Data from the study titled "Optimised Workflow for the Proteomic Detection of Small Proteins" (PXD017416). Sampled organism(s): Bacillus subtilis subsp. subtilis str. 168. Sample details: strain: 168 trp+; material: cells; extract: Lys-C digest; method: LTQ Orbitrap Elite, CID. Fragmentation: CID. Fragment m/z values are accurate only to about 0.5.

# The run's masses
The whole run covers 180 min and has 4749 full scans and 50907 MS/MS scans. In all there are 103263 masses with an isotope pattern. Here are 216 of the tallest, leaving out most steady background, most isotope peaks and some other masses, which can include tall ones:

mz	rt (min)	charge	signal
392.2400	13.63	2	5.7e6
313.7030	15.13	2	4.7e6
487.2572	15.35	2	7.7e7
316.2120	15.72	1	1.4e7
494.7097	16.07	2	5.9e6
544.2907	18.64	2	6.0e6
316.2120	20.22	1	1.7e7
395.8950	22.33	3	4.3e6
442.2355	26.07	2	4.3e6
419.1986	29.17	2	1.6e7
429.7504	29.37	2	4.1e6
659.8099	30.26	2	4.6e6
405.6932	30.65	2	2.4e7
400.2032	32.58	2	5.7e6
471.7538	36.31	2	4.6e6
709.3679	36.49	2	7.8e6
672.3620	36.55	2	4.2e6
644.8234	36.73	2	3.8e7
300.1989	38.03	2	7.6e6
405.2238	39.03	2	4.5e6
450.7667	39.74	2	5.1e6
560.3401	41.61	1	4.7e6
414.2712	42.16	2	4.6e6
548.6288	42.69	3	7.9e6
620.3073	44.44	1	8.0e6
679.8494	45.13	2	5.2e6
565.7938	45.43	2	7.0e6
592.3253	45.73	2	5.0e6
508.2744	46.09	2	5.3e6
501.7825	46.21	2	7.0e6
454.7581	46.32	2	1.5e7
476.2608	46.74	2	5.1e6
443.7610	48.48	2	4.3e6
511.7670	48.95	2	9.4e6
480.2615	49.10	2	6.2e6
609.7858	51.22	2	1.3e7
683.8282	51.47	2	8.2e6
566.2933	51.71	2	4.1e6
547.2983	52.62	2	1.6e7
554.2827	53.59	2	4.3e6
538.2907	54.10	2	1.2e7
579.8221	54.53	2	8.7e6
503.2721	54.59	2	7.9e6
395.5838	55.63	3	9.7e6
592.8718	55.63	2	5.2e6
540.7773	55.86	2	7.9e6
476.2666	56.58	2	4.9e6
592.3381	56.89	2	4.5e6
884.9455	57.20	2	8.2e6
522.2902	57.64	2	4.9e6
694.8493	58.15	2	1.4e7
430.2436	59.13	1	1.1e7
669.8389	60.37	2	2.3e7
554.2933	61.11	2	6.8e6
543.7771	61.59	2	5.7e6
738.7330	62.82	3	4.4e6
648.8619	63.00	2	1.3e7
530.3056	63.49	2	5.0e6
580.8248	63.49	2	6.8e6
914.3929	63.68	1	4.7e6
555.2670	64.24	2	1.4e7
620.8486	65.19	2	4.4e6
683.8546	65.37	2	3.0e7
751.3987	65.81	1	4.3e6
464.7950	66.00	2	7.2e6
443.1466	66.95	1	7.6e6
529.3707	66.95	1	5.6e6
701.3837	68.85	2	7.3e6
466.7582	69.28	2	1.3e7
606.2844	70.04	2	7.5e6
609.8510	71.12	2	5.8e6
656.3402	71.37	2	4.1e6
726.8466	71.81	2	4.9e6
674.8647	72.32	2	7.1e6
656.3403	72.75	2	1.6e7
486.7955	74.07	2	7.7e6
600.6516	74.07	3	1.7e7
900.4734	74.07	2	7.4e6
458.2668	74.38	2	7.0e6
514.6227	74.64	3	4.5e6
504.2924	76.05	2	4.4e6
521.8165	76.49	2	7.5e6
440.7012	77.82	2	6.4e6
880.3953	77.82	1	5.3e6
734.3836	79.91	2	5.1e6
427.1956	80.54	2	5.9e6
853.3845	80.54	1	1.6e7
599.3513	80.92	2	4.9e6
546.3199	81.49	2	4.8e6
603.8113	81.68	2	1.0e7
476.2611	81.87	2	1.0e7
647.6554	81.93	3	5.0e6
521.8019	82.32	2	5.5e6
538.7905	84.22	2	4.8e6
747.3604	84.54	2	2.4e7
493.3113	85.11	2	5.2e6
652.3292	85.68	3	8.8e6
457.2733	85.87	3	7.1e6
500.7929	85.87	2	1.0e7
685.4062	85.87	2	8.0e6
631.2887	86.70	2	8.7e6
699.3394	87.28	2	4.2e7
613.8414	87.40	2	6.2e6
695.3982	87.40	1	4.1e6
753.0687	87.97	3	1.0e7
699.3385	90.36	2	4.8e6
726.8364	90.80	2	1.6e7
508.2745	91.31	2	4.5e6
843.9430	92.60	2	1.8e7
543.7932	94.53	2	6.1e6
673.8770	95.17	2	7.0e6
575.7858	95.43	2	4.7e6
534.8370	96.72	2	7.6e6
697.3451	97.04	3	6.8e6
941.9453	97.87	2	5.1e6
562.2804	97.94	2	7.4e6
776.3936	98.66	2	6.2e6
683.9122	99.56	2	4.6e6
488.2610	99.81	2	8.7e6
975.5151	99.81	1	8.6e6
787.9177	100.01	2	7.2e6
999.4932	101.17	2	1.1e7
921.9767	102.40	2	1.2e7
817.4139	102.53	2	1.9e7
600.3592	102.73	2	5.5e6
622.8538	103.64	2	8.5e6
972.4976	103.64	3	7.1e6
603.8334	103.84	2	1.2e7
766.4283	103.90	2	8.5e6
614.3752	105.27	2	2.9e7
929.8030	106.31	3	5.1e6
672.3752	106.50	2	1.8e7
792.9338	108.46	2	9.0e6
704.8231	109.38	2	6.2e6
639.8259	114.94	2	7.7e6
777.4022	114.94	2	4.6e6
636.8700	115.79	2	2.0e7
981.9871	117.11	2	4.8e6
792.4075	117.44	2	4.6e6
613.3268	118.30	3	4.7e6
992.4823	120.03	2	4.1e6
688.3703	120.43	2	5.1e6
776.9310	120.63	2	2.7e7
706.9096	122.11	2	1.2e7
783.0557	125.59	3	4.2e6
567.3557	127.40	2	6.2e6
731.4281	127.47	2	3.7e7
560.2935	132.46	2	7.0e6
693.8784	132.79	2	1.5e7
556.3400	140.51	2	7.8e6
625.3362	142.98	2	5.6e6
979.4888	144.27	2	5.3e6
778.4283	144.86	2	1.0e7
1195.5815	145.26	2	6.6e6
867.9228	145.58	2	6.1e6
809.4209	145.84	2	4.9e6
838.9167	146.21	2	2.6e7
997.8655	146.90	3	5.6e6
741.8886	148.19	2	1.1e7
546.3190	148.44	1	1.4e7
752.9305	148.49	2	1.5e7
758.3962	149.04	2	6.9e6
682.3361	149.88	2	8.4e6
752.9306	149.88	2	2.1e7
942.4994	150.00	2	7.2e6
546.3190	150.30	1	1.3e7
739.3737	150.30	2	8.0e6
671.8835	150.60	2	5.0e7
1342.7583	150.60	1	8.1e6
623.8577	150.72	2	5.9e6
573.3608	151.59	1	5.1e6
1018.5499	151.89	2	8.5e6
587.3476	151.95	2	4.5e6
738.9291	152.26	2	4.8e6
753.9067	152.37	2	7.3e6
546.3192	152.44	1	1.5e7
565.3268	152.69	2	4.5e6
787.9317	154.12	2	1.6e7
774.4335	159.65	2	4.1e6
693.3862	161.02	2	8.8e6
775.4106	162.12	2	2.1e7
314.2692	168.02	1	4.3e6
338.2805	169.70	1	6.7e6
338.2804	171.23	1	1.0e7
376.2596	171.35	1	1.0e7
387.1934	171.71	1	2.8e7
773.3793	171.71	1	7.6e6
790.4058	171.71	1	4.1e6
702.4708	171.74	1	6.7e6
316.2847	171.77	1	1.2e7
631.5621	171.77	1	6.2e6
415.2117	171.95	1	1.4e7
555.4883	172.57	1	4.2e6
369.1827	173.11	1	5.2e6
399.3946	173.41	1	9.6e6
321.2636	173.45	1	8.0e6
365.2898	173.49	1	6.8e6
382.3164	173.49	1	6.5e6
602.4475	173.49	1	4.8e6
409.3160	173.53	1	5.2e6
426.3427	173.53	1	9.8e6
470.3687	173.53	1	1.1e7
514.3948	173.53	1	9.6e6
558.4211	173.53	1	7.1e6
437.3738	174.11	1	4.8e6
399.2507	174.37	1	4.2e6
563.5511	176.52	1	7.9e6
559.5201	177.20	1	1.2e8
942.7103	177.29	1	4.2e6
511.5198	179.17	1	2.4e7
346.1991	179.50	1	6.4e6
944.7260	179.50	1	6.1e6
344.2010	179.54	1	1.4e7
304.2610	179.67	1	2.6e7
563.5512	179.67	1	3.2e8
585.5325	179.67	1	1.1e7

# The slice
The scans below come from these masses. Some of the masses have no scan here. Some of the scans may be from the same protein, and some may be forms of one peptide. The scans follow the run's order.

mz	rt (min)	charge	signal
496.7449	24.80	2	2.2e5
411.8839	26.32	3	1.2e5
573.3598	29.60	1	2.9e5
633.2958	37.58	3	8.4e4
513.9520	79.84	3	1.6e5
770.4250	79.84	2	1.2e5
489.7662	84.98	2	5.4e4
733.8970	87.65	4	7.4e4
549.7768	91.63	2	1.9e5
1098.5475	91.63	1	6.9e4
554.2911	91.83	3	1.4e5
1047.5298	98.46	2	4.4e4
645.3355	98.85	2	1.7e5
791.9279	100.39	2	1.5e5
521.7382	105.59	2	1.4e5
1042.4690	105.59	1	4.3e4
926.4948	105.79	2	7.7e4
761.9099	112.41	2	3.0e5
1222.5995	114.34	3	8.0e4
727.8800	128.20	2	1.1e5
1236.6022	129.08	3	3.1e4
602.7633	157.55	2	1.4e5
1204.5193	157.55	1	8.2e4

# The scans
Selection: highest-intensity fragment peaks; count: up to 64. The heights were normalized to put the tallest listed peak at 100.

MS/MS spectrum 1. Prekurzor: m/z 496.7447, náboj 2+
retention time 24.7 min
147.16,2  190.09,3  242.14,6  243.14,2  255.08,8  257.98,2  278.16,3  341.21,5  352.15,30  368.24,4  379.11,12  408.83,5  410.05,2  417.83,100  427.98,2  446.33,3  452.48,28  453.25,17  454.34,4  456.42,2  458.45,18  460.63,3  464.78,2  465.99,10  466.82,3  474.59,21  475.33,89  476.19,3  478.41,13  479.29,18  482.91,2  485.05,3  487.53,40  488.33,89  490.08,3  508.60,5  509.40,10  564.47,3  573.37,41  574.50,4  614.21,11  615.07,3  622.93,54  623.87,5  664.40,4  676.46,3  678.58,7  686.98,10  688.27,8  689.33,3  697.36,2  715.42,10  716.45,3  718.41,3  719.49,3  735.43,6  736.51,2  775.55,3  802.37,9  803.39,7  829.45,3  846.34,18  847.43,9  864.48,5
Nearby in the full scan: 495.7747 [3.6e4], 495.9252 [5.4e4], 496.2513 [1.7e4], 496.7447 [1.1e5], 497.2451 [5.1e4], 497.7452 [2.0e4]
Sequence: (carb)-DVARETMK
Est. probability: 0.85
Lower-ranked matches: none in contention
Source protein: Biotin carboxylase 1 (accC1, P49787)
Peak annotations:
147.16,2[y1]  190.09,3[unknown]  242.14,6[unknown]  243.14,2[unknown]  255.08,8[y4^2+]  257.98,2[b2]  278.16,3[y2]  341.21,5[unknown]  352.15,30[unknown]  368.24,4[unknown]  379.11,12[y3]  408.83,5[unknown]  410.05,2[unknown]  417.83,100[y7^2+]  427.98,2[unknown]  446.33,3[unknown]  452.48,28[unknown]  453.25,17[unknown]  454.34,4[unknown]  456.42,2[unknown]  458.45,18[unknown]  460.63,3[unknown]  464.78,2[unknown]  465.99,10[unknown]  466.82,3[unknown]  474.59,21[unknown]  475.33,89[unknown]  476.19,3[unknown]  478.41,13[unknown]  479.29,18[unknown]  482.91,2[unknown]  485.05,3[b4]  487.53,40[parent-H2O^2+]  488.33,89[unknown]  490.08,3[unknown]  508.60,5[unknown]  509.40,10[unknown]  564.47,3[unknown]  573.37,41[unknown]  574.50,4[unknown]  614.21,11[b5]  615.07,3[b5 isotope]  622.93,54[unknown]  623.87,5[unknown]  664.40,4[y5]  676.46,3[unknown]  678.58,7[unknown]  686.98,10[unknown]  688.27,8[unknown]  689.33,3[unknown]  697.36,2[b6-H2O]  715.42,10[b6]  716.45,3[b6 isotope]  718.41,3[unknown]  719.49,3[unknown]  735.43,6[y6]  736.51,2[y6 isotope]  775.55,3[unknown]  802.37,9[unknown]  803.39,7[unknown]  829.45,3[b7-NH3]  846.34,18[b7]  847.43,9[b7 isotope]  864.48,5[unknown]

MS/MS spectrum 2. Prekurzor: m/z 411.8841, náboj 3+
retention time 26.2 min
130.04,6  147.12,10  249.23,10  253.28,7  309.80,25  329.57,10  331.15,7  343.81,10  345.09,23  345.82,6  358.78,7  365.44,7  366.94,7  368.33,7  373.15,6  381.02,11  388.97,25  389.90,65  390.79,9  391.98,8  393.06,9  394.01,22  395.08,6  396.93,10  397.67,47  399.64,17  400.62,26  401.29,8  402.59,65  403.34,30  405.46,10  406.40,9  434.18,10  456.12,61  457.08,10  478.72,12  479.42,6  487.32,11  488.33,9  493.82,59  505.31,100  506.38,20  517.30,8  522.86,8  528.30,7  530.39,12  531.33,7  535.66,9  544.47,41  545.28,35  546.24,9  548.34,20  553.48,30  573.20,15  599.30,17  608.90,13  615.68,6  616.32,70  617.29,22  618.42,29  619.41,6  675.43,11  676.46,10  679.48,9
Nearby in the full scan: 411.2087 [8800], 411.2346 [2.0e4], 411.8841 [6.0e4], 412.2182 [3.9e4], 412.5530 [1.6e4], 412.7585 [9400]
Sequence: (carb)-TRDEAIARMK
Est. probability: 0.75
Lower-ranked matches: none in contention
Source protein: Biotin carboxylase 1 (accC1, P49787), if the peptide is right
Peak annotations:
130.04,6[y1-NH3]  147.12,10[y1]  249.23,10[unknown]  253.28,7[y4^2+]  309.80,25[y5^2+]  329.57,10[unknown]  331.15,7[unknown]  343.81,10[unknown]  345.09,23[unknown]  345.82,6[unknown]  358.78,7[unknown]  365.44,7[b6^2+]  366.94,7[unknown]  368.33,7[unknown]  373.15,6[unknown]  381.02,11[unknown]  388.97,25[unknown]  389.90,65[unknown]  390.79,9[unknown]  391.98,8[unknown]  393.06,9[unknown]  394.01,22[unknown]  395.08,6[unknown]  396.93,10[unknown]  397.67,47[unknown]  399.64,17[unknown]  400.62,26[unknown]  401.29,8[unknown]  402.59,65[unknown]  403.34,30[unknown]  405.46,10[unknown]  406.40,9[unknown]  434.18,10[y3]  456.12,61[unknown]  457.08,10[unknown]  478.72,12[b8^2+]  479.42,6[unknown]  487.32,11[y4-H2O]  488.33,9[unknown]  493.82,59[unknown]  505.31,100[y4]  506.38,20[y4 isotope]  517.30,8[a4]  522.86,8[unknown]  528.30,7[b4-NH3]  530.39,12[unknown]  531.33,7[unknown]  535.66,9[unknown]  544.47,41[b9^2+]  545.28,35[unknown]  546.24,9[unknown]  548.34,20[unknown]  553.48,30[unknown]  573.20,15[unknown]  599.30,17[unknown]  608.90,13[unknown]  615.68,6[unknown]  616.32,70[b5]  617.29,22[b5 isotope]  618.42,29[y5]  619.41,6[y5 isotope]  675.43,11[unknown]  676.46,10[unknown]  679.48,9[unknown]

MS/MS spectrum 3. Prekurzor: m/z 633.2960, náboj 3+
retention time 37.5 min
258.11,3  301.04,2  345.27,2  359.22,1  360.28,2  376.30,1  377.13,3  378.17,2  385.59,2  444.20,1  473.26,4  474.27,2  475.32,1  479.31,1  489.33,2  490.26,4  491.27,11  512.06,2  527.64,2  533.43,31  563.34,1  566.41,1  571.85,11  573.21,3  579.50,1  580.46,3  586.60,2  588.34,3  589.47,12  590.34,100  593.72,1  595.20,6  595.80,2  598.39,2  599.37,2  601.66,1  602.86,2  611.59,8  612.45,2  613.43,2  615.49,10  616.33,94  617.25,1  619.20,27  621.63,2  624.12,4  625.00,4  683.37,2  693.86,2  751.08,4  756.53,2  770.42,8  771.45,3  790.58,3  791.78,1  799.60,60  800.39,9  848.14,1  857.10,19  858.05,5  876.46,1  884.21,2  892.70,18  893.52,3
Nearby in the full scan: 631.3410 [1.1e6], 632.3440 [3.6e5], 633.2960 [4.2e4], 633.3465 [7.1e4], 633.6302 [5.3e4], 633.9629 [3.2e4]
Sequence: (carb)-AADPNSGGRQMPGHFGQK
Est. probability: 0.85
Lower-ranked matches: none in contention
Source protein: 2-oxoisovalerate dehydrogenase subunit alpha (bfmBAA, P37940)
Peak annotations:
258.11,3[y2-NH3]  301.04,2[unknown]  345.27,2[unknown]  359.22,1[unknown]  360.28,2[unknown]  376.30,1[unknown]  377.13,3[unknown]  378.17,2[unknown]  385.59,2[unknown]  444.20,1[unknown]  473.26,4[unknown]  474.27,2[unknown]  475.32,1[unknown]  479.31,1[unknown]  489.33,2[unknown]  490.26,4[unknown]  491.27,11[unknown]  512.06,2[unknown]  527.64,2[unknown]  533.43,31[y15^3+]  563.34,1[unknown]  566.41,1[unknown]  571.85,11[y16^3+]  573.21,3[unknown]  579.50,1[unknown]  580.46,3[unknown]  586.60,2[unknown]  588.34,3[unknown]  589.47,12[y17-H2O^3+]  590.34,100[unknown]  593.72,1[unknown]  595.20,6[unknown]  595.80,2[unknown]  598.39,2[y5-H2O]  599.37,2[unknown]  601.66,1[unknown]  602.86,2[unknown]  611.59,8[unknown]  612.45,2[unknown]  613.43,2[unknown]  615.49,10[unknown]  616.33,94[y5]  617.25,1[y5 isotope]  619.20,27[unknown]  621.63,2[unknown]  624.12,4[unknown]  625.00,4[unknown]  683.37,2[unknown]  693.86,2[y13^2+]  751.08,4[y14^2+]  756.53,2[unknown]  770.42,8[y7]  771.45,3[y7 isotope]  790.58,3[unknown]  791.78,1[unknown]  799.60,60[y15^2+]  800.39,9[unknown]  848.14,1[unknown]  857.10,19[y16^2+]  858.05,5[unknown]  876.46,1[unknown]  884.21,2[unknown]  892.70,18[y17^2+]  893.52,3[unknown]

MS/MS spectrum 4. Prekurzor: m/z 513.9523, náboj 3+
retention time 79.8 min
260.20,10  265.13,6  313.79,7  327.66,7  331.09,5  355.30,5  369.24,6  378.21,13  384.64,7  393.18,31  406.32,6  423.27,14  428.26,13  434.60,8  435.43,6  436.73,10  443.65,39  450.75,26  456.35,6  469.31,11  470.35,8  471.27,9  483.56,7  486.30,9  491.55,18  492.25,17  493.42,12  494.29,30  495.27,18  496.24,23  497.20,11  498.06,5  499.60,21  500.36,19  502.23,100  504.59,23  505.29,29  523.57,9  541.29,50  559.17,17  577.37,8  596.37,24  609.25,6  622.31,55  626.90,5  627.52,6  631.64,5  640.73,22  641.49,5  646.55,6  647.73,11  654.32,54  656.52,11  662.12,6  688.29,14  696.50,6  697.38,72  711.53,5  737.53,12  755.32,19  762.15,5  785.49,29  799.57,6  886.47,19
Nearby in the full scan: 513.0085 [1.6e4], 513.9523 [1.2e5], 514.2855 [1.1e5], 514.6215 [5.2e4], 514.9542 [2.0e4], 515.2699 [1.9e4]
Sequence: KSDPLLTYQAYLK
Est. probability: 0.99
Lower-ranked matches: none in contention
Source protein: 2-oxoisovalerate dehydrogenase subunit alpha (bfmBAA, P37940)
Peak annotations:
260.20,10[y2]  265.13,6[unknown]  313.79,7[unknown]  327.66,7[b6^2+]  331.09,5[b3]  355.30,5[unknown]  369.24,6[b7-H2O^2+]  378.21,13[b7^2+]  384.64,7[unknown]  393.18,31[y6^2+]  406.32,6[y3-NH3]  423.27,14[y3]  428.26,13[b4]  434.60,8[unknown]  435.43,6[unknown]  436.73,10[unknown]  443.65,39[y7^2+]  450.75,26[b8-H2O^2+]  456.35,6[unknown]  469.31,11[unknown]  470.35,8[unknown]  471.27,9[unknown]  483.56,7[unknown]  486.30,9[unknown]  491.55,18[unknown]  492.25,17[unknown]  493.42,12[unknown]  494.29,30[y4]  495.27,18[unknown]  496.24,23[unknown]  497.20,11[unknown]  498.06,5[unknown]  499.60,21[unknown]  500.36,19[unknown]  502.23,100[unknown]  504.59,23[unknown]  505.29,29[unknown]  523.57,9[unknown]  541.29,50[b5]  559.17,17[b10^2+]  577.37,8[unknown]  596.37,24[unknown]  609.25,6[unknown]  622.31,55[y5]  626.90,5[unknown]  627.52,6[unknown]  631.64,5[unknown]  640.73,22[b11^2+]  641.49,5[unknown]  646.55,6[unknown]  647.73,11[unknown]  654.32,54[b6]  656.52,11[unknown]  662.12,6[unknown]  688.29,14[unknown]  696.50,6[unknown]  697.38,72[b12^2+]  711.53,5[unknown]  737.53,12[unknown]  755.32,19[unknown]  762.15,5[unknown]  785.49,29[y6]  799.57,6[unknown]  886.47,19[y7]

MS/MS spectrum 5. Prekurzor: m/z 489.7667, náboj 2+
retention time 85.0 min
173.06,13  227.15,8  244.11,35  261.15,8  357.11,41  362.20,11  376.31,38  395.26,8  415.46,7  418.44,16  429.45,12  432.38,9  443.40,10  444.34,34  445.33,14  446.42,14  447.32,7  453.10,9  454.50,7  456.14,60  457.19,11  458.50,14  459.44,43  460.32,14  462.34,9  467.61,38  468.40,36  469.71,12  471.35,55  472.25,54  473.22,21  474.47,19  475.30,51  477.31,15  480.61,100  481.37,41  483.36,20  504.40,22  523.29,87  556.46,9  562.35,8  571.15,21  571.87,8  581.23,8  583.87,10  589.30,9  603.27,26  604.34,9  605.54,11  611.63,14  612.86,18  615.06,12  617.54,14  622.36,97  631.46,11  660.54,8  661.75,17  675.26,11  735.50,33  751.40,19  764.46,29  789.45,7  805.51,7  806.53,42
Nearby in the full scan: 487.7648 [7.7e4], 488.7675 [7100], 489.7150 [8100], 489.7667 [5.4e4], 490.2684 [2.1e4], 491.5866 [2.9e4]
Sequence: (carb)-EALVFTQK
Est. probability: 0.90
Lower-ranked matches: none in contention
Source protein: DNA-binding transcriptional repressor ScoC (hpr, P11065)
Peak annotations:
173.06,13[b1]  227.15,8[b2-NH3]  244.11,35[b2]  261.15,8[unknown]  357.11,41[b3]  362.20,11[unknown]  376.31,38[y3]  395.26,8[unknown]  415.46,7[unknown]  418.44,16[unknown]  429.45,12[unknown]  432.38,9[unknown]  443.40,10[unknown]  444.34,34[unknown]  445.33,14[unknown]  446.42,14[unknown]  447.32,7[unknown]  453.10,9[unknown]  454.50,7[unknown]  456.14,60[b4]  457.19,11[b4 isotope]  458.50,14[unknown]  459.44,43[unknown]  460.32,14[unknown]  462.34,9[unknown]  467.61,38[unknown]  468.40,36[unknown]  469.71,12[unknown]  471.35,55[unknown]  472.25,54[unknown]  473.22,21[unknown]  474.47,19[unknown]  475.30,51[unknown]  477.31,15[unknown]  480.61,100[parent-H2O^2+]  481.37,41[unknown]  483.36,20[unknown]  504.40,22[unknown]  523.29,87[y4]  556.46,9[unknown]  562.35,8[unknown]  571.15,21[unknown]  571.87,8[unknown]  581.23,8[unknown]  583.87,10[unknown]  589.30,9[unknown]  603.27,26[b5]  604.34,9[unknown]  605.54,11[unknown]  611.63,14[unknown]  612.86,18[unknown]  615.06,12[unknown]  617.54,14[unknown]  622.36,97[y5]  631.46,11[unknown]  660.54,8[unknown]  661.75,17[unknown]  675.26,11[unknown]  735.50,33[y6]  751.40,19[unknown]  764.46,29[unknown]  789.45,7[y7-NH3]  805.51,7[unknown]  806.53,42[y7]

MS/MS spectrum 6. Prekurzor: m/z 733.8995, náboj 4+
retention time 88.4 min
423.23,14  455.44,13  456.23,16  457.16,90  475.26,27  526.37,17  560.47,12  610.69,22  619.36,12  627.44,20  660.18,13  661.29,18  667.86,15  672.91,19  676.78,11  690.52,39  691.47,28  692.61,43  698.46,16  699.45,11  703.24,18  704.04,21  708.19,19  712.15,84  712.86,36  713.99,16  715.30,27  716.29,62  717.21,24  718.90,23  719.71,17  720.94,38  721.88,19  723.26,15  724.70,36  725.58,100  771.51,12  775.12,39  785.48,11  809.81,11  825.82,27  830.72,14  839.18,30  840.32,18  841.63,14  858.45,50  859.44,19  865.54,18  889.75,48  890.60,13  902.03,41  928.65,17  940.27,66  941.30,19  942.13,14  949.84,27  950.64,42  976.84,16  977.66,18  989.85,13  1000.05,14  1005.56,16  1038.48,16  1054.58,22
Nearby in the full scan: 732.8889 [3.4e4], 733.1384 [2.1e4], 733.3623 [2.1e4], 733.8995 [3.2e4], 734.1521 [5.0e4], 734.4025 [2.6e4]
Sequence: no confident match

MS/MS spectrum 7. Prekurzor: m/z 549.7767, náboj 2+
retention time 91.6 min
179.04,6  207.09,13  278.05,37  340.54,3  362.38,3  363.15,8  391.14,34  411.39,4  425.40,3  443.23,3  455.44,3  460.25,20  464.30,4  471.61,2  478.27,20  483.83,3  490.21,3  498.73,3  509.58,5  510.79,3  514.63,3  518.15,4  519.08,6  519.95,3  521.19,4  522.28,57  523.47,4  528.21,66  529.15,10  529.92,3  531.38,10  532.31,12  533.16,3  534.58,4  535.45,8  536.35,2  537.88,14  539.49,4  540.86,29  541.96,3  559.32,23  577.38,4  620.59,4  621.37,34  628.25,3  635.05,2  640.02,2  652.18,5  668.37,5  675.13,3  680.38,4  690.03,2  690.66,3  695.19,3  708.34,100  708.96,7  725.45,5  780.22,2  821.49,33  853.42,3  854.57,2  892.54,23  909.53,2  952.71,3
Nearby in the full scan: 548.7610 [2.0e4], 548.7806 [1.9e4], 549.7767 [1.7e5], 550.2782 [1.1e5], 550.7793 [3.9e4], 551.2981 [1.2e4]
Sequence: (carb)-YAISVPYDK
Est. probability: 0.90
Lower-ranked matches: none in contention
Source protein: 2-oxoisovalerate dehydrogenase subunit alpha (bfmBAA, P37940)
Peak annotations:
179.04,6[a1]  207.09,13[b1]  278.05,37[b2]  340.54,3[unknown]  362.38,3[unknown]  363.15,8[a3]  391.14,34[b3]  411.39,4[unknown]  425.40,3[unknown]  443.23,3[unknown]  455.44,3[unknown]  460.25,20[b4-H2O]  464.30,4[unknown]  471.61,2[unknown]  478.27,20[b4]  483.83,3[unknown]  490.21,3[unknown]  498.73,3[unknown]  509.58,5[unknown]  510.79,3[unknown]  514.63,3[unknown]  518.15,4[unknown]  519.08,6[unknown]  519.95,3[unknown]  521.19,4[unknown]  522.28,57[y4]  523.47,4[y4 isotope]  528.21,66[unknown]  529.15,10[unknown]  529.92,3[unknown]  531.38,10[unknown]  532.31,12[unknown]  533.16,3[unknown]  534.58,4[unknown]  535.45,8[unknown]  536.35,2[unknown]  537.88,14[unknown]  539.49,4[unknown]  540.86,29[parent-H2O^2+]  541.96,3[unknown]  559.32,23[b5-H2O]  577.38,4[b5]  620.59,4[unknown]  621.37,34[y5]  628.25,3[unknown]  635.05,2[unknown]  640.02,2[unknown]  652.18,5[unknown]  668.37,5[unknown]  675.13,3[unknown]  680.38,4[unknown]  690.03,2[unknown]  690.66,3[unknown]  695.19,3[unknown]  708.34,100[y6]  708.96,7[unknown]  725.45,5[unknown]  780.22,2[unknown]  821.49,33[y7]  853.42,3[unknown]  854.57,2[unknown]  892.54,23[y8]  909.53,2[unknown]  952.71,3[unknown]

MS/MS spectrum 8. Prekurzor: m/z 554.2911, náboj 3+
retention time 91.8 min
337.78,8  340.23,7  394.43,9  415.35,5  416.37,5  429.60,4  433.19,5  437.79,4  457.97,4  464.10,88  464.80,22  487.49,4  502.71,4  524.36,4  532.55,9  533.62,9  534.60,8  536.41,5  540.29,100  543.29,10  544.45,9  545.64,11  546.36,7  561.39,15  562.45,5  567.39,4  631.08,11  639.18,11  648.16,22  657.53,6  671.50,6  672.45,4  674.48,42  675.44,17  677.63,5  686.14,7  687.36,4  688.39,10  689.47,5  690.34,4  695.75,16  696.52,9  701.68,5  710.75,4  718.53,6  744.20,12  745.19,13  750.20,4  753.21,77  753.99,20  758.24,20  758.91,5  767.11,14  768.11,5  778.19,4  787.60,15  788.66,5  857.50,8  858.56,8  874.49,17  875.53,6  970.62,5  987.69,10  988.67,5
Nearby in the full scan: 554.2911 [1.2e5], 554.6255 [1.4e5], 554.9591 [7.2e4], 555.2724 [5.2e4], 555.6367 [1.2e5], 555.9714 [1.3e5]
Sequence: (carb)-IDERMWLLNRSGK
Est. probability: 0.85
Lower-ranked matches: none in contention
Source protein: 2-oxoisovalerate dehydrogenase subunit alpha (bfmBAA, P37940)
Peak annotations:
337.78,8[y6^2+]  340.23,7[unknown]  394.43,9[y7^2+]  415.35,5[unknown]  416.37,5[unknown]  429.60,4[unknown]  433.19,5[unknown]  437.79,4[b6^2+]  457.97,4[unknown]  464.10,88[y11^3+]  464.80,22[unknown]  487.49,4[y8^2+]  502.71,4[unknown]  524.36,4[unknown]  532.55,9[unknown]  533.62,9[unknown]  534.60,8[unknown]  536.41,5[unknown]  540.29,100[b4-NH3]  543.29,10[unknown]  544.45,9[unknown]  545.64,11[unknown]  546.36,7[unknown]  561.39,15[y5]  562.45,5[y5 isotope]  567.39,4[unknown]  631.08,11[y10^2+]  639.18,11[unknown]  648.16,22[unknown]  657.53,6[unknown]  671.50,6[unknown]  672.45,4[unknown]  674.48,42[y6]  675.44,17[y6 isotope]  677.63,5[unknown]  686.14,7[unknown]  687.36,4[unknown]  688.39,10[b5]  689.47,5[b5 isotope]  690.34,4[unknown]  695.75,16[y11^2+]  696.52,9[unknown]  701.68,5[unknown]  710.75,4[unknown]  718.53,6[unknown]  744.20,12[unknown]  745.19,13[unknown]  750.20,4[unknown]  753.21,77[y12^2+]  753.99,20[unknown]  758.24,20[b12^2+]  758.91,5[unknown]  767.11,14[unknown]  768.11,5[unknown]  778.19,4[unknown]  787.60,15[y7]  788.66,5[y7 isotope]  857.50,8[unknown]  858.56,8[unknown]  874.49,17[b6]  875.53,6[b6 isotope]  970.62,5[unknown]  987.69,10[b7]  988.67,5[b7 isotope]

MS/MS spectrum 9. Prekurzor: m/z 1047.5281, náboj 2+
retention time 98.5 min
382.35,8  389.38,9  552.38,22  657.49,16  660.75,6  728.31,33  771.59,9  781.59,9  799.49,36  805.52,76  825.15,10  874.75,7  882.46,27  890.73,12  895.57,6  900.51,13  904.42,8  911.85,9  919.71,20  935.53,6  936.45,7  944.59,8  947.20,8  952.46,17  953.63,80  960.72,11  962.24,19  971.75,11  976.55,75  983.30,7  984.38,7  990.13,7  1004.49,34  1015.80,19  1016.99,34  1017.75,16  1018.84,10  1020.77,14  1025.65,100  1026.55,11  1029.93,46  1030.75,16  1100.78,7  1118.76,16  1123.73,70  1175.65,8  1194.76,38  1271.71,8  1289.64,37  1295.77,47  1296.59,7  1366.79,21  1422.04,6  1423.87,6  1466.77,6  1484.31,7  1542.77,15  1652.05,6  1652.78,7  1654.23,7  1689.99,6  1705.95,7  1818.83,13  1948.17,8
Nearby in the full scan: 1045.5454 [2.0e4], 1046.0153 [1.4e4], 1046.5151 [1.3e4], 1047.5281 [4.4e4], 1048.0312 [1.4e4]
Sequence: (cam)-ITQQEAATAFGNPGVYIEK
Est. probability: 0.90
Lower-ranked matches: none in contention
Source protein: Biotin carboxylase 1 (accC1, P49787)
Peak annotations:
382.35,8[b3-H2O]  389.38,9[y3]  552.38,22[y4]  657.49,16[b5]  660.75,6[unknown]  728.31,33[b6]  771.59,9[a7]  781.59,9[b7-H2O]  799.49,36[b7]  805.52,76[y7]  825.15,10[unknown]  874.75,7[unknown]  882.46,27[b8-H2O]  890.73,12[unknown]  895.57,6[unknown]  900.51,13[b8]  904.42,8[unknown]  911.85,9[y17^2+]  919.71,20[y8]  935.53,6[unknown]  936.45,7[unknown]  944.59,8[unknown]  947.20,8[unknown]  952.46,17[unknown]  953.63,80[b9-H2O or y18-H2O^2+]  960.72,11[unknown]  962.24,19[unknown]  971.75,11[b9]  976.55,75[y9]  983.30,7[unknown]  984.38,7[unknown]  990.13,7[unknown]  1004.49,34[unknown]  1015.80,19[unknown]  1016.99,34[unknown]  1017.75,16[unknown]  1018.84,10[unknown]  1020.77,14[unknown]  1025.65,100[unknown]  1026.55,11[unknown]  1029.93,46[unknown]  1030.75,16[unknown]  1100.78,7[b10-H2O]  1118.76,16[b10]  1123.73,70[y10]  1175.65,8[b11]  1194.76,38[y11]  1271.71,8[b12-H2O]  1289.64,37[b12]  1295.77,47[y12]  1296.59,7[y12 isotope]  1366.79,21[y13]  1422.04,6[unknown]  1423.87,6[unknown]  1466.77,6[unknown]  1484.31,7[unknown]  1542.77,15[b15]  1652.05,6[unknown]  1652.78,7[unknown]  1654.23,7[unknown]  1689.99,6[unknown]  1705.95,7[b16]  1818.83,13[b17]  1948.17,8[b18]

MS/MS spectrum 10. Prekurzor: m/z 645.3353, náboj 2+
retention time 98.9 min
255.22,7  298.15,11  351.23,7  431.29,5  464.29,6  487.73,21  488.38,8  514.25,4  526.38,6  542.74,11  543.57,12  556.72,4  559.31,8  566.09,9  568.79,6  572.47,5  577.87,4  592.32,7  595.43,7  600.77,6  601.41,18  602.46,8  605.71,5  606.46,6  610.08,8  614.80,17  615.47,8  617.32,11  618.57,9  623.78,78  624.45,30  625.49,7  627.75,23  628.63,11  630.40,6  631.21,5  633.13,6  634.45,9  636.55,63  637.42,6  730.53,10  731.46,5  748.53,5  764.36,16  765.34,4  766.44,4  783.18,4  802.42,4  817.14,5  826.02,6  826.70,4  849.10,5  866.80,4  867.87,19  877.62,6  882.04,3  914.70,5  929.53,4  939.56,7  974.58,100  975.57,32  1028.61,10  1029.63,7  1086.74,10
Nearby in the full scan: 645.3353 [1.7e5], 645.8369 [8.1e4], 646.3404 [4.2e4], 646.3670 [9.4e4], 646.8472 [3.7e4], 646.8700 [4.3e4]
Sequence: (carb)-GSQPLYHLFGK
Est. probability: 0.55
Lower-ranked matches: none in contention
Source protein: DNA-binding transcriptional repressor ScoC (hpr, P11065), if the peptide is right
Peak annotations:
255.22,7[unknown]  298.15,11[b3-H2O]  351.23,7[y3]  431.29,5[unknown]  464.29,6[y4]  487.73,21[y8^2+]  488.38,8[unknown]  514.25,4[unknown]  526.38,6[b5]  542.74,11[unknown]  543.57,12[unknown]  556.72,4[unknown]  559.31,8[unknown]  566.09,9[unknown]  568.79,6[unknown]  572.47,5[unknown]  577.87,4[unknown]  592.32,7[unknown]  595.43,7[y10^2+]  600.77,6[unknown]  601.41,18[y5]  602.46,8[y5 isotope]  605.71,5[unknown]  606.46,6[unknown]  610.08,8[unknown]  614.80,17[unknown]  615.47,8[unknown]  617.32,11[unknown]  618.57,9[unknown]  623.78,78[unknown]  624.45,30[unknown]  625.49,7[unknown]  627.75,23[unknown]  628.63,11[unknown]  630.40,6[unknown]  631.21,5[unknown]  633.13,6[unknown]  634.45,9[unknown]  636.55,63[parent-H2O^2+]  637.42,6[unknown]  730.53,10[unknown]  731.46,5[unknown]  748.53,5[unknown]  764.36,16[y6]  765.34,4[y6 isotope]  766.44,4[unknown]  783.18,4[unknown]  802.42,4[unknown]  817.14,5[unknown]  826.02,6[unknown]  826.70,4[unknown]  849.10,5[unknown]  866.80,4[unknown]  867.87,19[unknown]  877.62,6[y7]  882.04,3[unknown]  914.70,5[unknown]  929.53,4[unknown]  939.56,7[b8]  974.58,100[y8]  975.57,32[y8 isotope]  1028.61,10[unknown]  1029.63,7[unknown]  1086.74,10[b9]

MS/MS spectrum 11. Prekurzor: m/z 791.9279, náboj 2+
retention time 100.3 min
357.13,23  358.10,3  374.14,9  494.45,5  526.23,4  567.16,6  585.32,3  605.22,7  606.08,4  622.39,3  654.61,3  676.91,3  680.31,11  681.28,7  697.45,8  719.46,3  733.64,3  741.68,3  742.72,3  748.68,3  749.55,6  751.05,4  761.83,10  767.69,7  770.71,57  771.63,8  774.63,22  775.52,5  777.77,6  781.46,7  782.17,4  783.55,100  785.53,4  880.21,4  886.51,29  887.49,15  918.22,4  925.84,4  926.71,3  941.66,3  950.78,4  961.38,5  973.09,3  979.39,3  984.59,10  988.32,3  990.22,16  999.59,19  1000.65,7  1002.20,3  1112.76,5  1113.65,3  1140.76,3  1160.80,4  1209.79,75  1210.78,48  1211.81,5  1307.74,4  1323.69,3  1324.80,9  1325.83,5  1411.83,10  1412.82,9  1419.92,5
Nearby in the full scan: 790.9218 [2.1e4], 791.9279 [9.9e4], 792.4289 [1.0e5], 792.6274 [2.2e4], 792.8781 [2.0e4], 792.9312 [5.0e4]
Against scan 4, this peptide measures about 43.01 Da heavier. Shared peaks include scan 4's y4, y5, y6 and y7. Shifted by that mass: scan 4's b3 to 374.14, b6 to 697.45.
Sequence: (carb)-KSDPLLTYQAYLK
Est. probability: 0.85
Lower-ranked matches: none in contention
Source protein: 2-oxoisovalerate dehydrogenase subunit alpha (bfmBAA, P37940)
Peak annotations:
357.13,23[b3-NH3]  358.10,3[b3-NH3 isotope]  374.14,9[b3]  494.45,5[y4]  526.23,4[unknown]  567.16,6[unknown]  585.32,3[unknown]  605.22,7[unknown]  606.08,4[unknown]  622.39,3[y5]  654.61,3[unknown]  676.91,3[unknown]  680.31,11[b6-NH3]  681.28,7[unknown]  697.45,8[b6]  719.46,3[unknown]  733.64,3[unknown]  741.68,3[unknown]  742.72,3[unknown]  748.68,3[unknown]  749.55,6[unknown]  751.05,4[unknown]  761.83,10[unknown]  767.69,7[unknown]  770.71,57[unknown]  771.63,8[unknown]  774.63,22[unknown]  775.52,5[unknown]  777.77,6[unknown]  781.46,7[b7-NH3]  782.17,4[unknown]  783.55,100[unknown]  785.53,4[y6]  880.21,4[unknown]  886.51,29[y7]  887.49,15[y7 isotope]  918.22,4[unknown]  925.84,4[unknown]  926.71,3[unknown]  941.66,3[unknown]  950.78,4[unknown]  961.38,5[unknown]  973.09,3[unknown]  979.39,3[unknown]  984.59,10[unknown]  988.32,3[unknown]  990.22,16[unknown]  999.59,19[y8]  1000.65,7[y8 isotope]  1002.20,3[unknown]  1112.76,5[y9]  1113.65,3[y9 isotope]  1140.76,3[unknown]  1160.80,4[unknown]  1209.79,75[y10]  1210.78,48[y10 isotope]  1211.81,5[unknown]  1307.74,4[y11-NH3]  1323.69,3[b11]  1324.80,9[y11]  1325.83,5[y11 isotope]  1411.83,10[y12]  1412.82,9[y12 isotope]  1419.92,5[unknown]

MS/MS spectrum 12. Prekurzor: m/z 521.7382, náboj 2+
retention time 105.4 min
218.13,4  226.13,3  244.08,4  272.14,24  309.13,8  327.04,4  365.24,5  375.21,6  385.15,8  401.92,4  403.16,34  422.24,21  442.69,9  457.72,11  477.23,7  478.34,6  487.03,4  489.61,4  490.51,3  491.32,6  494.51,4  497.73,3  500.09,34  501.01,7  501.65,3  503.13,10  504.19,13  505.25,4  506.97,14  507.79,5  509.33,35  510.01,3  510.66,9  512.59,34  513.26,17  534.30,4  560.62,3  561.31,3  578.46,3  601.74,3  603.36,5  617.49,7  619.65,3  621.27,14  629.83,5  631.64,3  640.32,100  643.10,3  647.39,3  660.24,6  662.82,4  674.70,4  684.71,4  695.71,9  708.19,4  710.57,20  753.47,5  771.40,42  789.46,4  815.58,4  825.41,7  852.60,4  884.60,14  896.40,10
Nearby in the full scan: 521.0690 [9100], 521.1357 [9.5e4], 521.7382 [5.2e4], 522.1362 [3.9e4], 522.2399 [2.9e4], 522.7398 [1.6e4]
Sequence: (carb)-DLMMSGFAK
Est. probability: 0.85
Lower-ranked matches: none in contention
Source protein: 2-oxoisovalerate dehydrogenase subunit alpha (bfmBAA, P37940)
Peak annotations:
218.13,4[y2]  226.13,3[unknown]  244.08,4[a2]  272.14,24[b2]  309.13,8[unknown]  327.04,4[unknown]  365.24,5[y3]  375.21,6[a3]  385.15,8[b3-H2O]  401.92,4[unknown]  403.16,34[b3]  422.24,21[y4]  442.69,9[y8^2+]  457.72,11[unknown]  477.23,7[unknown]  478.34,6[unknown]  487.03,4[unknown]  489.61,4[unknown]  490.51,3[unknown]  491.32,6[y5-H2O]  494.51,4[unknown]  497.73,3[unknown]  500.09,34[unknown]  501.01,7[unknown]  501.65,3[unknown]  503.13,10[unknown]  504.19,13[unknown]  505.25,4[unknown]  506.97,14[unknown]  507.79,5[unknown]  509.33,35[y5]  510.01,3[unknown]  510.66,9[unknown]  512.59,34[parent-H2O^2+]  513.26,17[unknown]  534.30,4[b4]  560.62,3[unknown]  561.31,3[unknown]  578.46,3[unknown]  601.74,3[unknown]  603.36,5[unknown]  617.49,7[unknown]  619.65,3[unknown]  621.27,14[b5]  629.83,5[unknown]  631.64,3[unknown]  640.32,100[y6]  643.10,3[unknown]  647.39,3[unknown]  660.24,6[b6-H2O]  662.82,4[unknown]  674.70,4[unknown]  684.71,4[unknown]  695.71,9[unknown]  708.19,4[unknown]  710.57,20[unknown]  753.47,5[unknown]  771.40,42[y7]  789.46,4[unknown]  815.58,4[unknown]  825.41,7[b7]  852.60,4[unknown]  884.60,14[y8]  896.40,10[b8]

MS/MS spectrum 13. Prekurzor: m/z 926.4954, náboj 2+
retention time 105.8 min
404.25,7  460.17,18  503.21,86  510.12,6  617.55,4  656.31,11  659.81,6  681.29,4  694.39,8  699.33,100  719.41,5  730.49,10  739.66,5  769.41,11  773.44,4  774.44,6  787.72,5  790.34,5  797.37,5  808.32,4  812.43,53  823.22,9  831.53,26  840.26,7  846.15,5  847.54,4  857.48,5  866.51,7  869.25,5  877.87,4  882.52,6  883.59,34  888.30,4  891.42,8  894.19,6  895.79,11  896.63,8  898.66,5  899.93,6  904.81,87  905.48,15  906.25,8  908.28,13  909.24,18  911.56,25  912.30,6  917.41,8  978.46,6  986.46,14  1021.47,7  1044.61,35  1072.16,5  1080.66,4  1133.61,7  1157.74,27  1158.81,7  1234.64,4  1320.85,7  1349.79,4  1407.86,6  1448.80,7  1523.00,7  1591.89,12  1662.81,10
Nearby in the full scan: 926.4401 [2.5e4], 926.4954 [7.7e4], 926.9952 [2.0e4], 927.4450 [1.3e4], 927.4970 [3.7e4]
Sequence: (carb)-ASKDSYLNVTNIVSVAK
Est. probability: 0.40
Lower-ranked matches: ASK(carb)DSYLNVTNIVSVAK 0.40
Source protein: Biotin carboxylase 1 (accC1, P49787), if the peptide is right
Peak annotations under the best match:
404.25,7[y4]  460.17,18[unknown]  503.21,86[y5]  510.12,6[unknown]  617.55,4[unknown]  656.31,11[unknown]  659.81,6[unknown]  681.29,4[unknown]  694.39,8[unknown]  699.33,100[unknown]  719.41,5[unknown]  730.49,10[y7]  739.66,5[unknown]  769.41,11[unknown]  773.44,4[unknown]  774.44,6[unknown]  787.72,5[unknown]  790.34,5[b7-H2O]  797.37,5[unknown]  808.32,4[b7]  812.43,53[unknown]  823.22,9[unknown]  831.53,26[y8]  840.26,7[unknown]  846.15,5[unknown]  847.54,4[unknown]  857.48,5[unknown]  866.51,7[unknown]  869.25,5[unknown]  877.87,4[unknown]  882.52,6[unknown]  883.59,34[unknown]  888.30,4[unknown]  891.42,8[unknown]  894.19,6[unknown]  895.79,11[unknown]  896.63,8[unknown]  898.66,5[unknown]  899.93,6[unknown]  904.81,87[unknown]  905.48,15[b8-NH3]  906.25,8[unknown]  908.28,13[unknown]  909.24,18[unknown]  911.56,25[unknown]  912.30,6[unknown]  917.41,8[unknown]  978.46,6[unknown]  986.46,14[unknown]  1021.47,7[b9]  1044.61,35[y10]  1072.16,5[unknown]  1080.66,4[unknown]  1133.61,7[unknown]  1157.74,27[y11]  1158.81,7[y11 isotope]  1234.64,4[unknown]  1320.85,7[y12]  1349.79,4[b12]  1407.86,6[y13]  1448.80,7[b13]  1523.00,7[unknown]  1591.89,12[unknown]  1662.81,10[unknown]

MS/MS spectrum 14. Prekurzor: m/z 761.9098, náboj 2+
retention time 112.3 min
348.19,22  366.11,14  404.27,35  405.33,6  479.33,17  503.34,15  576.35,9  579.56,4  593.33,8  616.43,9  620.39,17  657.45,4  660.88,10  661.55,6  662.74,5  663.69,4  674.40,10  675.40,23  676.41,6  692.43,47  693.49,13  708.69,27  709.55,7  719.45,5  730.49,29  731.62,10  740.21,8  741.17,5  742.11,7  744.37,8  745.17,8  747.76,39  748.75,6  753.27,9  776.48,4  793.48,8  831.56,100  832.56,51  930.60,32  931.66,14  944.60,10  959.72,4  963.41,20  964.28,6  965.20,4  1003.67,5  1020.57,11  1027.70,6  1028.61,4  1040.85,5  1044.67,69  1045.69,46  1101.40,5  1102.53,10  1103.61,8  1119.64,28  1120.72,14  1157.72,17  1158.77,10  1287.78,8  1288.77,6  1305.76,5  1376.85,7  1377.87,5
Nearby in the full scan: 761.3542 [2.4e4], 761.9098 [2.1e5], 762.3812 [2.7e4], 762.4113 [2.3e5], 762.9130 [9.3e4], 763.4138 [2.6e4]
Sequence: DSYLNVTNIVSVAK
Est. probability: 0.99
Lower-ranked matches: none in contention
Source protein: Biotin carboxylase 1 (accC1, P49787)
Peak annotations:
348.19,22[b3-H2O]  366.11,14[b3]  404.27,35[y4]  405.33,6[y4 isotope]  479.33,17[b4]  503.34,15[y5]  576.35,9[b5-NH3]  579.56,4[y11^2+]  593.33,8[b5]  616.43,9[y6]  620.39,17[unknown]  657.45,4[unknown]  660.88,10[y12^2+]  661.55,6[unknown]  662.74,5[unknown]  663.69,4[unknown]  674.40,10[b6-H2O]  675.40,23[b6-NH3]  676.41,6[b6-NH3 isotope]  692.43,47[b6]  693.49,13[b6 isotope]  708.69,27[unknown]  709.55,7[unknown]  719.45,5[unknown]  730.49,29[y7]  731.62,10[y7 isotope]  740.21,8[unknown]  741.17,5[unknown]  742.11,7[unknown]  744.37,8[unknown]  745.17,8[unknown]  747.76,39[unknown]  748.75,6[unknown]  753.27,9[parent-H2O^2+]  776.48,4[b7-NH3]  793.48,8[b7]  831.56,100[y8]  832.56,51[y8 isotope]  930.60,32[y9]  931.66,14[y9 isotope]  944.60,10[unknown]  959.72,4[unknown]  963.41,20[unknown]  964.28,6[unknown]  965.20,4[unknown]  1003.67,5[b9-NH3]  1020.57,11[b9]  1027.70,6[y10-NH3]  1028.61,4[y10-NH3 isotope]  1040.85,5[unknown]  1044.67,69[y10]  1045.69,46[y10 isotope]  1101.40,5[unknown]  1102.53,10[b10-NH3]  1103.61,8[b10-NH3 isotope]  1119.64,28[b10]  1120.72,14[b10 isotope]  1157.72,17[y11]  1158.77,10[y11 isotope]  1287.78,8[b12-H2O]  1288.77,6[unknown]  1305.76,5[b12]  1376.85,7[b13]  1377.87,5[b13 isotope]

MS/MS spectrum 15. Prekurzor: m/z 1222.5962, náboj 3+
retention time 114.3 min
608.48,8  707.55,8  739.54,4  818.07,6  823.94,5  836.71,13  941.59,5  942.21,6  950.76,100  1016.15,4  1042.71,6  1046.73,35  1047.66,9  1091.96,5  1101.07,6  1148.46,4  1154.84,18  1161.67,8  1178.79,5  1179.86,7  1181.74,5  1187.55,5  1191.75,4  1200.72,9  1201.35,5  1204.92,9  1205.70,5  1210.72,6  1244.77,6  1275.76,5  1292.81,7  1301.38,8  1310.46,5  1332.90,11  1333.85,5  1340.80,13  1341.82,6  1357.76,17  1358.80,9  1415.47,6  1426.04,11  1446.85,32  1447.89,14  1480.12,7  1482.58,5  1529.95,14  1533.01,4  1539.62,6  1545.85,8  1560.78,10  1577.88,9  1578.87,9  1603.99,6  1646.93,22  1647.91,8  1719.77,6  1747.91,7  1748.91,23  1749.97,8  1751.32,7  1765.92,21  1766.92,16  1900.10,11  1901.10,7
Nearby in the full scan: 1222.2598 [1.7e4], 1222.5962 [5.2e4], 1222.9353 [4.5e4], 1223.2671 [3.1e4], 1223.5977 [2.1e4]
Sequence: QVAC(cam)ENISDRAIGYGMPGVTVNGNDPLEVYQAVK selected as M+1
Est. probability: 0.50
Lower-ranked matches: QVAC(cam)ENISDRAIGYGMPGVTVN(deam)GNDPLEVYQAVK 0.30; QVAC(cam)EN(deam)ISDRAIGYGMPGVTVNGNDPLEVYQAVK 0.10
Source protein: 2-oxoisovalerate dehydrogenase subunit alpha (bfmBAA, P37940)
Peak annotations under the best match:
608.48,8[y5]  707.55,8[y6]  739.54,4[unknown]  818.07,6[b15^2+]  823.94,5[unknown]  836.71,13[y7]  941.59,5[y18-H2O^2+]  942.21,6[unknown]  950.76,100[y18^2+]  1016.15,4[y19^2+]  1042.71,6[unknown]  1046.73,35[y9]  1047.66,9[y9 isotope]  1091.96,5[unknown]  1101.07,6[unknown]  1148.46,4[unknown]  1154.84,18[y22^2+]  1161.67,8[y10]  1178.79,5[unknown]  1179.86,7[unknown]  1181.74,5[unknown]  1187.55,5[unknown]  1191.75,4[unknown]  1200.72,9[unknown]  1201.35,5[unknown]  1204.92,9[unknown]  1205.70,5[unknown]  1210.72,6[unknown]  1244.77,6[b11]  1275.76,5[y11]  1292.81,7[unknown]  1301.38,8[b25-H2O^2+]  1310.46,5[b25^2+]  1332.90,11[y12]  1333.85,5[y12 isotope]  1340.80,13[b12-NH3]  1341.82,6[b12-NH3 isotope]  1357.76,17[b12]  1358.80,9[unknown]  1415.47,6[b27^2+]  1426.04,11[y27^2+]  1446.85,32[y13]  1447.89,14[y13 isotope]  1480.12,7[unknown]  1482.58,5[y28^2+]  1529.95,14[unknown]  1533.01,4[unknown]  1539.62,6[y29^2+]  1545.85,8[y14]  1560.78,10[b14-NH3]  1577.88,9[b14]  1578.87,9[b14 isotope]  1603.99,6[y30^2+]  1646.93,22[y15]  1647.91,8[y15 isotope]  1719.77,6[unknown]  1747.91,7[b16-H2O]  1748.91,23[b16-NH3]  1749.97,8[b16-NH3 isotope]  1751.32,7[unknown]  1765.92,21[b16]  1766.92,16[b16 isotope]  1900.10,11[y18]  1901.10,7[y18 isotope]

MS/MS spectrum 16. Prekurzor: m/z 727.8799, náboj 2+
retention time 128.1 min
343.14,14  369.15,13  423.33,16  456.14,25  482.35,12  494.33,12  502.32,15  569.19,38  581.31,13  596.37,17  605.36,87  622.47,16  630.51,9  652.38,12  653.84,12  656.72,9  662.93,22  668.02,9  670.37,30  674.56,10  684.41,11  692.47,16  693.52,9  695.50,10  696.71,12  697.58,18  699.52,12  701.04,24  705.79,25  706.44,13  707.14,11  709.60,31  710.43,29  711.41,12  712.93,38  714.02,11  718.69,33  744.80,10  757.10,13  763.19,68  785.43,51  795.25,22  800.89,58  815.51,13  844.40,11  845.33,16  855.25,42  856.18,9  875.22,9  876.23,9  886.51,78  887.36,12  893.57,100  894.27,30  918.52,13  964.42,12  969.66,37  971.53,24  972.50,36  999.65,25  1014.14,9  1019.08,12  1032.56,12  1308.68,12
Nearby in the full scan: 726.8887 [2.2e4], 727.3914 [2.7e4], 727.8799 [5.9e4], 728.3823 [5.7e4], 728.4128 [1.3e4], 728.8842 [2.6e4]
Compared with scan 11, the neutral mass is about 128.10 Da lighter. Recurring here: that scan's y4, y5, y6, y7 and y8. Shifted by that mass: that scan's b6 to 569.19 (b5 here).
Sequence: (carb)-SDPLLTYQAYLK
Est. probability: 0.85
Lower-ranked matches: none in contention
Source protein: 2-oxoisovalerate dehydrogenase subunit alpha (bfmBAA, P37940)
Peak annotations:
343.14,14[b3]  369.15,13[unknown]  423.33,16[y3]  456.14,25[b4]  482.35,12[unknown]  494.33,12[y4]  502.32,15[unknown]  569.19,38[b5]  581.31,13[unknown]  596.37,17[unknown]  605.36,87[y10^2+ or y5-NH3]  622.47,16[y5]  630.51,9[unknown]  652.38,12[b6-H2O]  653.84,12[unknown]  656.72,9[unknown]  662.93,22[y11^2+]  668.02,9[unknown]  670.37,30[b6]  674.56,10[unknown]  684.41,11[unknown]  692.47,16[unknown]  693.52,9[unknown]  695.50,10[unknown]  696.71,12[unknown]  697.58,18[unknown]  699.52,12[unknown]  701.04,24[unknown]  705.79,25[unknown]  706.44,13[unknown]  707.14,11[unknown]  709.60,31[unknown]  710.43,29[unknown]  711.41,12[unknown]  712.93,38[unknown]  714.02,11[unknown]  718.69,33[parent-H2O^2+]  744.80,10[unknown]  757.10,13[unknown]  763.19,68[unknown]  785.43,51[y6]  795.25,22[unknown]  800.89,58[unknown]  815.51,13[b7-H2O]  844.40,11[unknown]  845.33,16[unknown]  855.25,42[unknown]  856.18,9[unknown]  875.22,9[unknown]  876.23,9[unknown]  886.51,78[y7]  887.36,12[y7 isotope]  893.57,100[unknown]  894.27,30[unknown]  918.52,13[unknown]  964.42,12[unknown]  969.66,37[unknown]  971.53,24[unknown]  972.50,36[unknown]  999.65,25[y8]  1014.14,9[unknown]  1019.08,12[unknown]  1032.56,12[b9]  1308.68,12[b11]

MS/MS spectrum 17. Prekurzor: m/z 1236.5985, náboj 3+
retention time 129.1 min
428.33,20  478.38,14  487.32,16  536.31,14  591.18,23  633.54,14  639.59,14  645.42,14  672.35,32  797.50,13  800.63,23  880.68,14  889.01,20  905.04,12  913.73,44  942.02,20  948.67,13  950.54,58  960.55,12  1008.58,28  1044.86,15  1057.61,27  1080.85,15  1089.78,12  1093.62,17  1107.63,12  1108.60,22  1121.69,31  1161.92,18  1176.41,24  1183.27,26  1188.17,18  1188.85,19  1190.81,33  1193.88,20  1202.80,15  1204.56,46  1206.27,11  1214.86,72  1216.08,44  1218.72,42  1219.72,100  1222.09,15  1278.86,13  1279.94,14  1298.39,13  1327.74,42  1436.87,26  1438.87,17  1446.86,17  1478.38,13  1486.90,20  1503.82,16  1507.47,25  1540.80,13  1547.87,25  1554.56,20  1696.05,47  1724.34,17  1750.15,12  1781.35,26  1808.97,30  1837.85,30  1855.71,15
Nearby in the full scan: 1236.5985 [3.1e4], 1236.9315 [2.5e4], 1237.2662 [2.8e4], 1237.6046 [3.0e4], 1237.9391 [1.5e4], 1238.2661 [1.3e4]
Sequence: unassigned

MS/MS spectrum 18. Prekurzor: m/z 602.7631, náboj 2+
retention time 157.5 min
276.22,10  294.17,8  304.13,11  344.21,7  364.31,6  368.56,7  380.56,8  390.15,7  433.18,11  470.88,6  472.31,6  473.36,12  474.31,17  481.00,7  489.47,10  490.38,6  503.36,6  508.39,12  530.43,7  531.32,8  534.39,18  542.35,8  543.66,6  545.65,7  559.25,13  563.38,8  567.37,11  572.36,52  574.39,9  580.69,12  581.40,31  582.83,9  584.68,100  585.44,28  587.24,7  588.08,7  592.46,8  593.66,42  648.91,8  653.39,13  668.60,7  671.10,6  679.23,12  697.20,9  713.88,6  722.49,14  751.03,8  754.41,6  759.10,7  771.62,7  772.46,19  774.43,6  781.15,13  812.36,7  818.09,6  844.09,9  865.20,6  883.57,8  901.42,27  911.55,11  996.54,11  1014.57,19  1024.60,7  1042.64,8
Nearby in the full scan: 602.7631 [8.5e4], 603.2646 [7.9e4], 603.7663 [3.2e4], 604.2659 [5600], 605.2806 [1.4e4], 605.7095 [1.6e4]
Sequence: (carb)-FLETYDVMGS
Est. probability: 0.90
Lower-ranked matches: none in contention
Source protein: Biotin carboxylase 1 (accC1, P49787)
Peak annotations:
276.22,10[a2 or y3-H2O]  294.17,8[y3]  304.13,11[b2]  344.21,7[unknown]  364.31,6[unknown]  368.56,7[unknown]  380.56,8[unknown]  390.15,7[unknown]  433.18,11[b3]  470.88,6[unknown]  472.31,6[unknown]  473.36,12[unknown]  474.31,17[unknown]  481.00,7[unknown]  489.47,10[unknown]  490.38,6[unknown]  503.36,6[unknown]  508.39,12[y5]  530.43,7[unknown]  531.32,8[unknown]  534.39,18[b4]  542.35,8[unknown]  543.66,6[unknown]  545.65,7[unknown]  559.25,13[unknown]  563.38,8[unknown]  567.37,11[unknown]  572.36,52[unknown]  574.39,9[unknown]  580.69,12[unknown]  581.40,31[unknown]  582.83,9[unknown]  584.68,100[unknown]  585.44,28[unknown]  587.24,7[unknown]  588.08,7[unknown]  592.46,8[unknown]  593.66,42[parent-H2O^2+]  648.91,8[unknown]  653.39,13[y6-H2O]  668.60,7[unknown]  671.10,6[unknown]  679.23,12[unknown]  697.20,9[unknown]  713.88,6[unknown]  722.49,14[unknown]  751.03,8[unknown]  754.41,6[y7-H2O]  759.10,7[unknown]  771.62,7[unknown]  772.46,19[y7]  774.43,6[unknown]  781.15,13[unknown]  812.36,7[b6]  818.09,6[unknown]  844.09,9[unknown]  865.20,6[unknown]  883.57,8[unknown]  901.42,27[y8]  911.55,11[b7]  996.54,11[y9-H2O]  1014.57,19[y9]  1024.60,7[b8-H2O]  1042.64,8[b8]

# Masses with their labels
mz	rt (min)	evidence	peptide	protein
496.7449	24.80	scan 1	(carb)-DVARETMK	accC1
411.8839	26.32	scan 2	(carb)-TRDEAIARMK (uncertain)	accC1, if the peptide is right
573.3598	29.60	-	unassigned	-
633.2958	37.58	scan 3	(carb)-AADPNSGGRQMPGHFGQK	bfmBAA
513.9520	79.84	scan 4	KSDPLLTYQAYLK	bfmBAA
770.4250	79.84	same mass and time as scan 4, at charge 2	KSDPLLTYQAYLK	bfmBAA
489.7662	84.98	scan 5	(carb)-EALVFTQK	hpr
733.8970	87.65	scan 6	unassigned	-
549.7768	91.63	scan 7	(carb)-YAISVPYDK	bfmBAA
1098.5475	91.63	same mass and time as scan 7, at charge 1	(carb)-YAISVPYDK	bfmBAA
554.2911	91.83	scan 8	(carb)-IDERMWLLNRSGK	bfmBAA
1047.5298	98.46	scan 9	(cam)-ITQQEAATAFGNPGVYIEK	accC1
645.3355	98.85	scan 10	(carb)-GSQPLYHLFGK (uncertain)	hpr, if the peptide is right
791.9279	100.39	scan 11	(carb)-KSDPLLTYQAYLK	bfmBAA
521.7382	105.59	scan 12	(carb)-DLMMSGFAK	bfmBAA
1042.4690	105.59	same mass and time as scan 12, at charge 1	(carb)-DLMMSGFAK	bfmBAA
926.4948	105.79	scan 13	(carb)-ASKDSYLNVTNIVSVAK (only a guess)	accC1, if the peptide is right
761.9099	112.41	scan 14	DSYLNVTNIVSVAK	accC1
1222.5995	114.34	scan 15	QVAC(cam)ENISDRAIGYGMPGVTVNGNDPLEVYQAVK selected as M+1 (uncertain)	bfmBAA
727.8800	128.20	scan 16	(carb)-SDPLLTYQAYLK	bfmBAA
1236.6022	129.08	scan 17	unassigned	-
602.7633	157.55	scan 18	(carb)-FLETYDVMGS	accC1
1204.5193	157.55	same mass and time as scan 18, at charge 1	(carb)-FLETYDVMGS	accC1

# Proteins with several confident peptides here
- Scans 1, 9, 14 and 18: 4 peptides of Biotin carboxylase 1 (accC1, P49787). These scans cover residues 58-71, 117-124, 183-201 and 441-450 of its 450 residues. Scans 2 and 13 may belong here too.
- Scans 3, 4, 7, 8, 11, 12, 15 and 16: 7 peptides of 2-oxoisovalerate dehydrogenase subunit alpha (bfmBAA, P37940). These scans cover residues 29-41, 88-114, 185-227 and 272-284 of its 330 residues.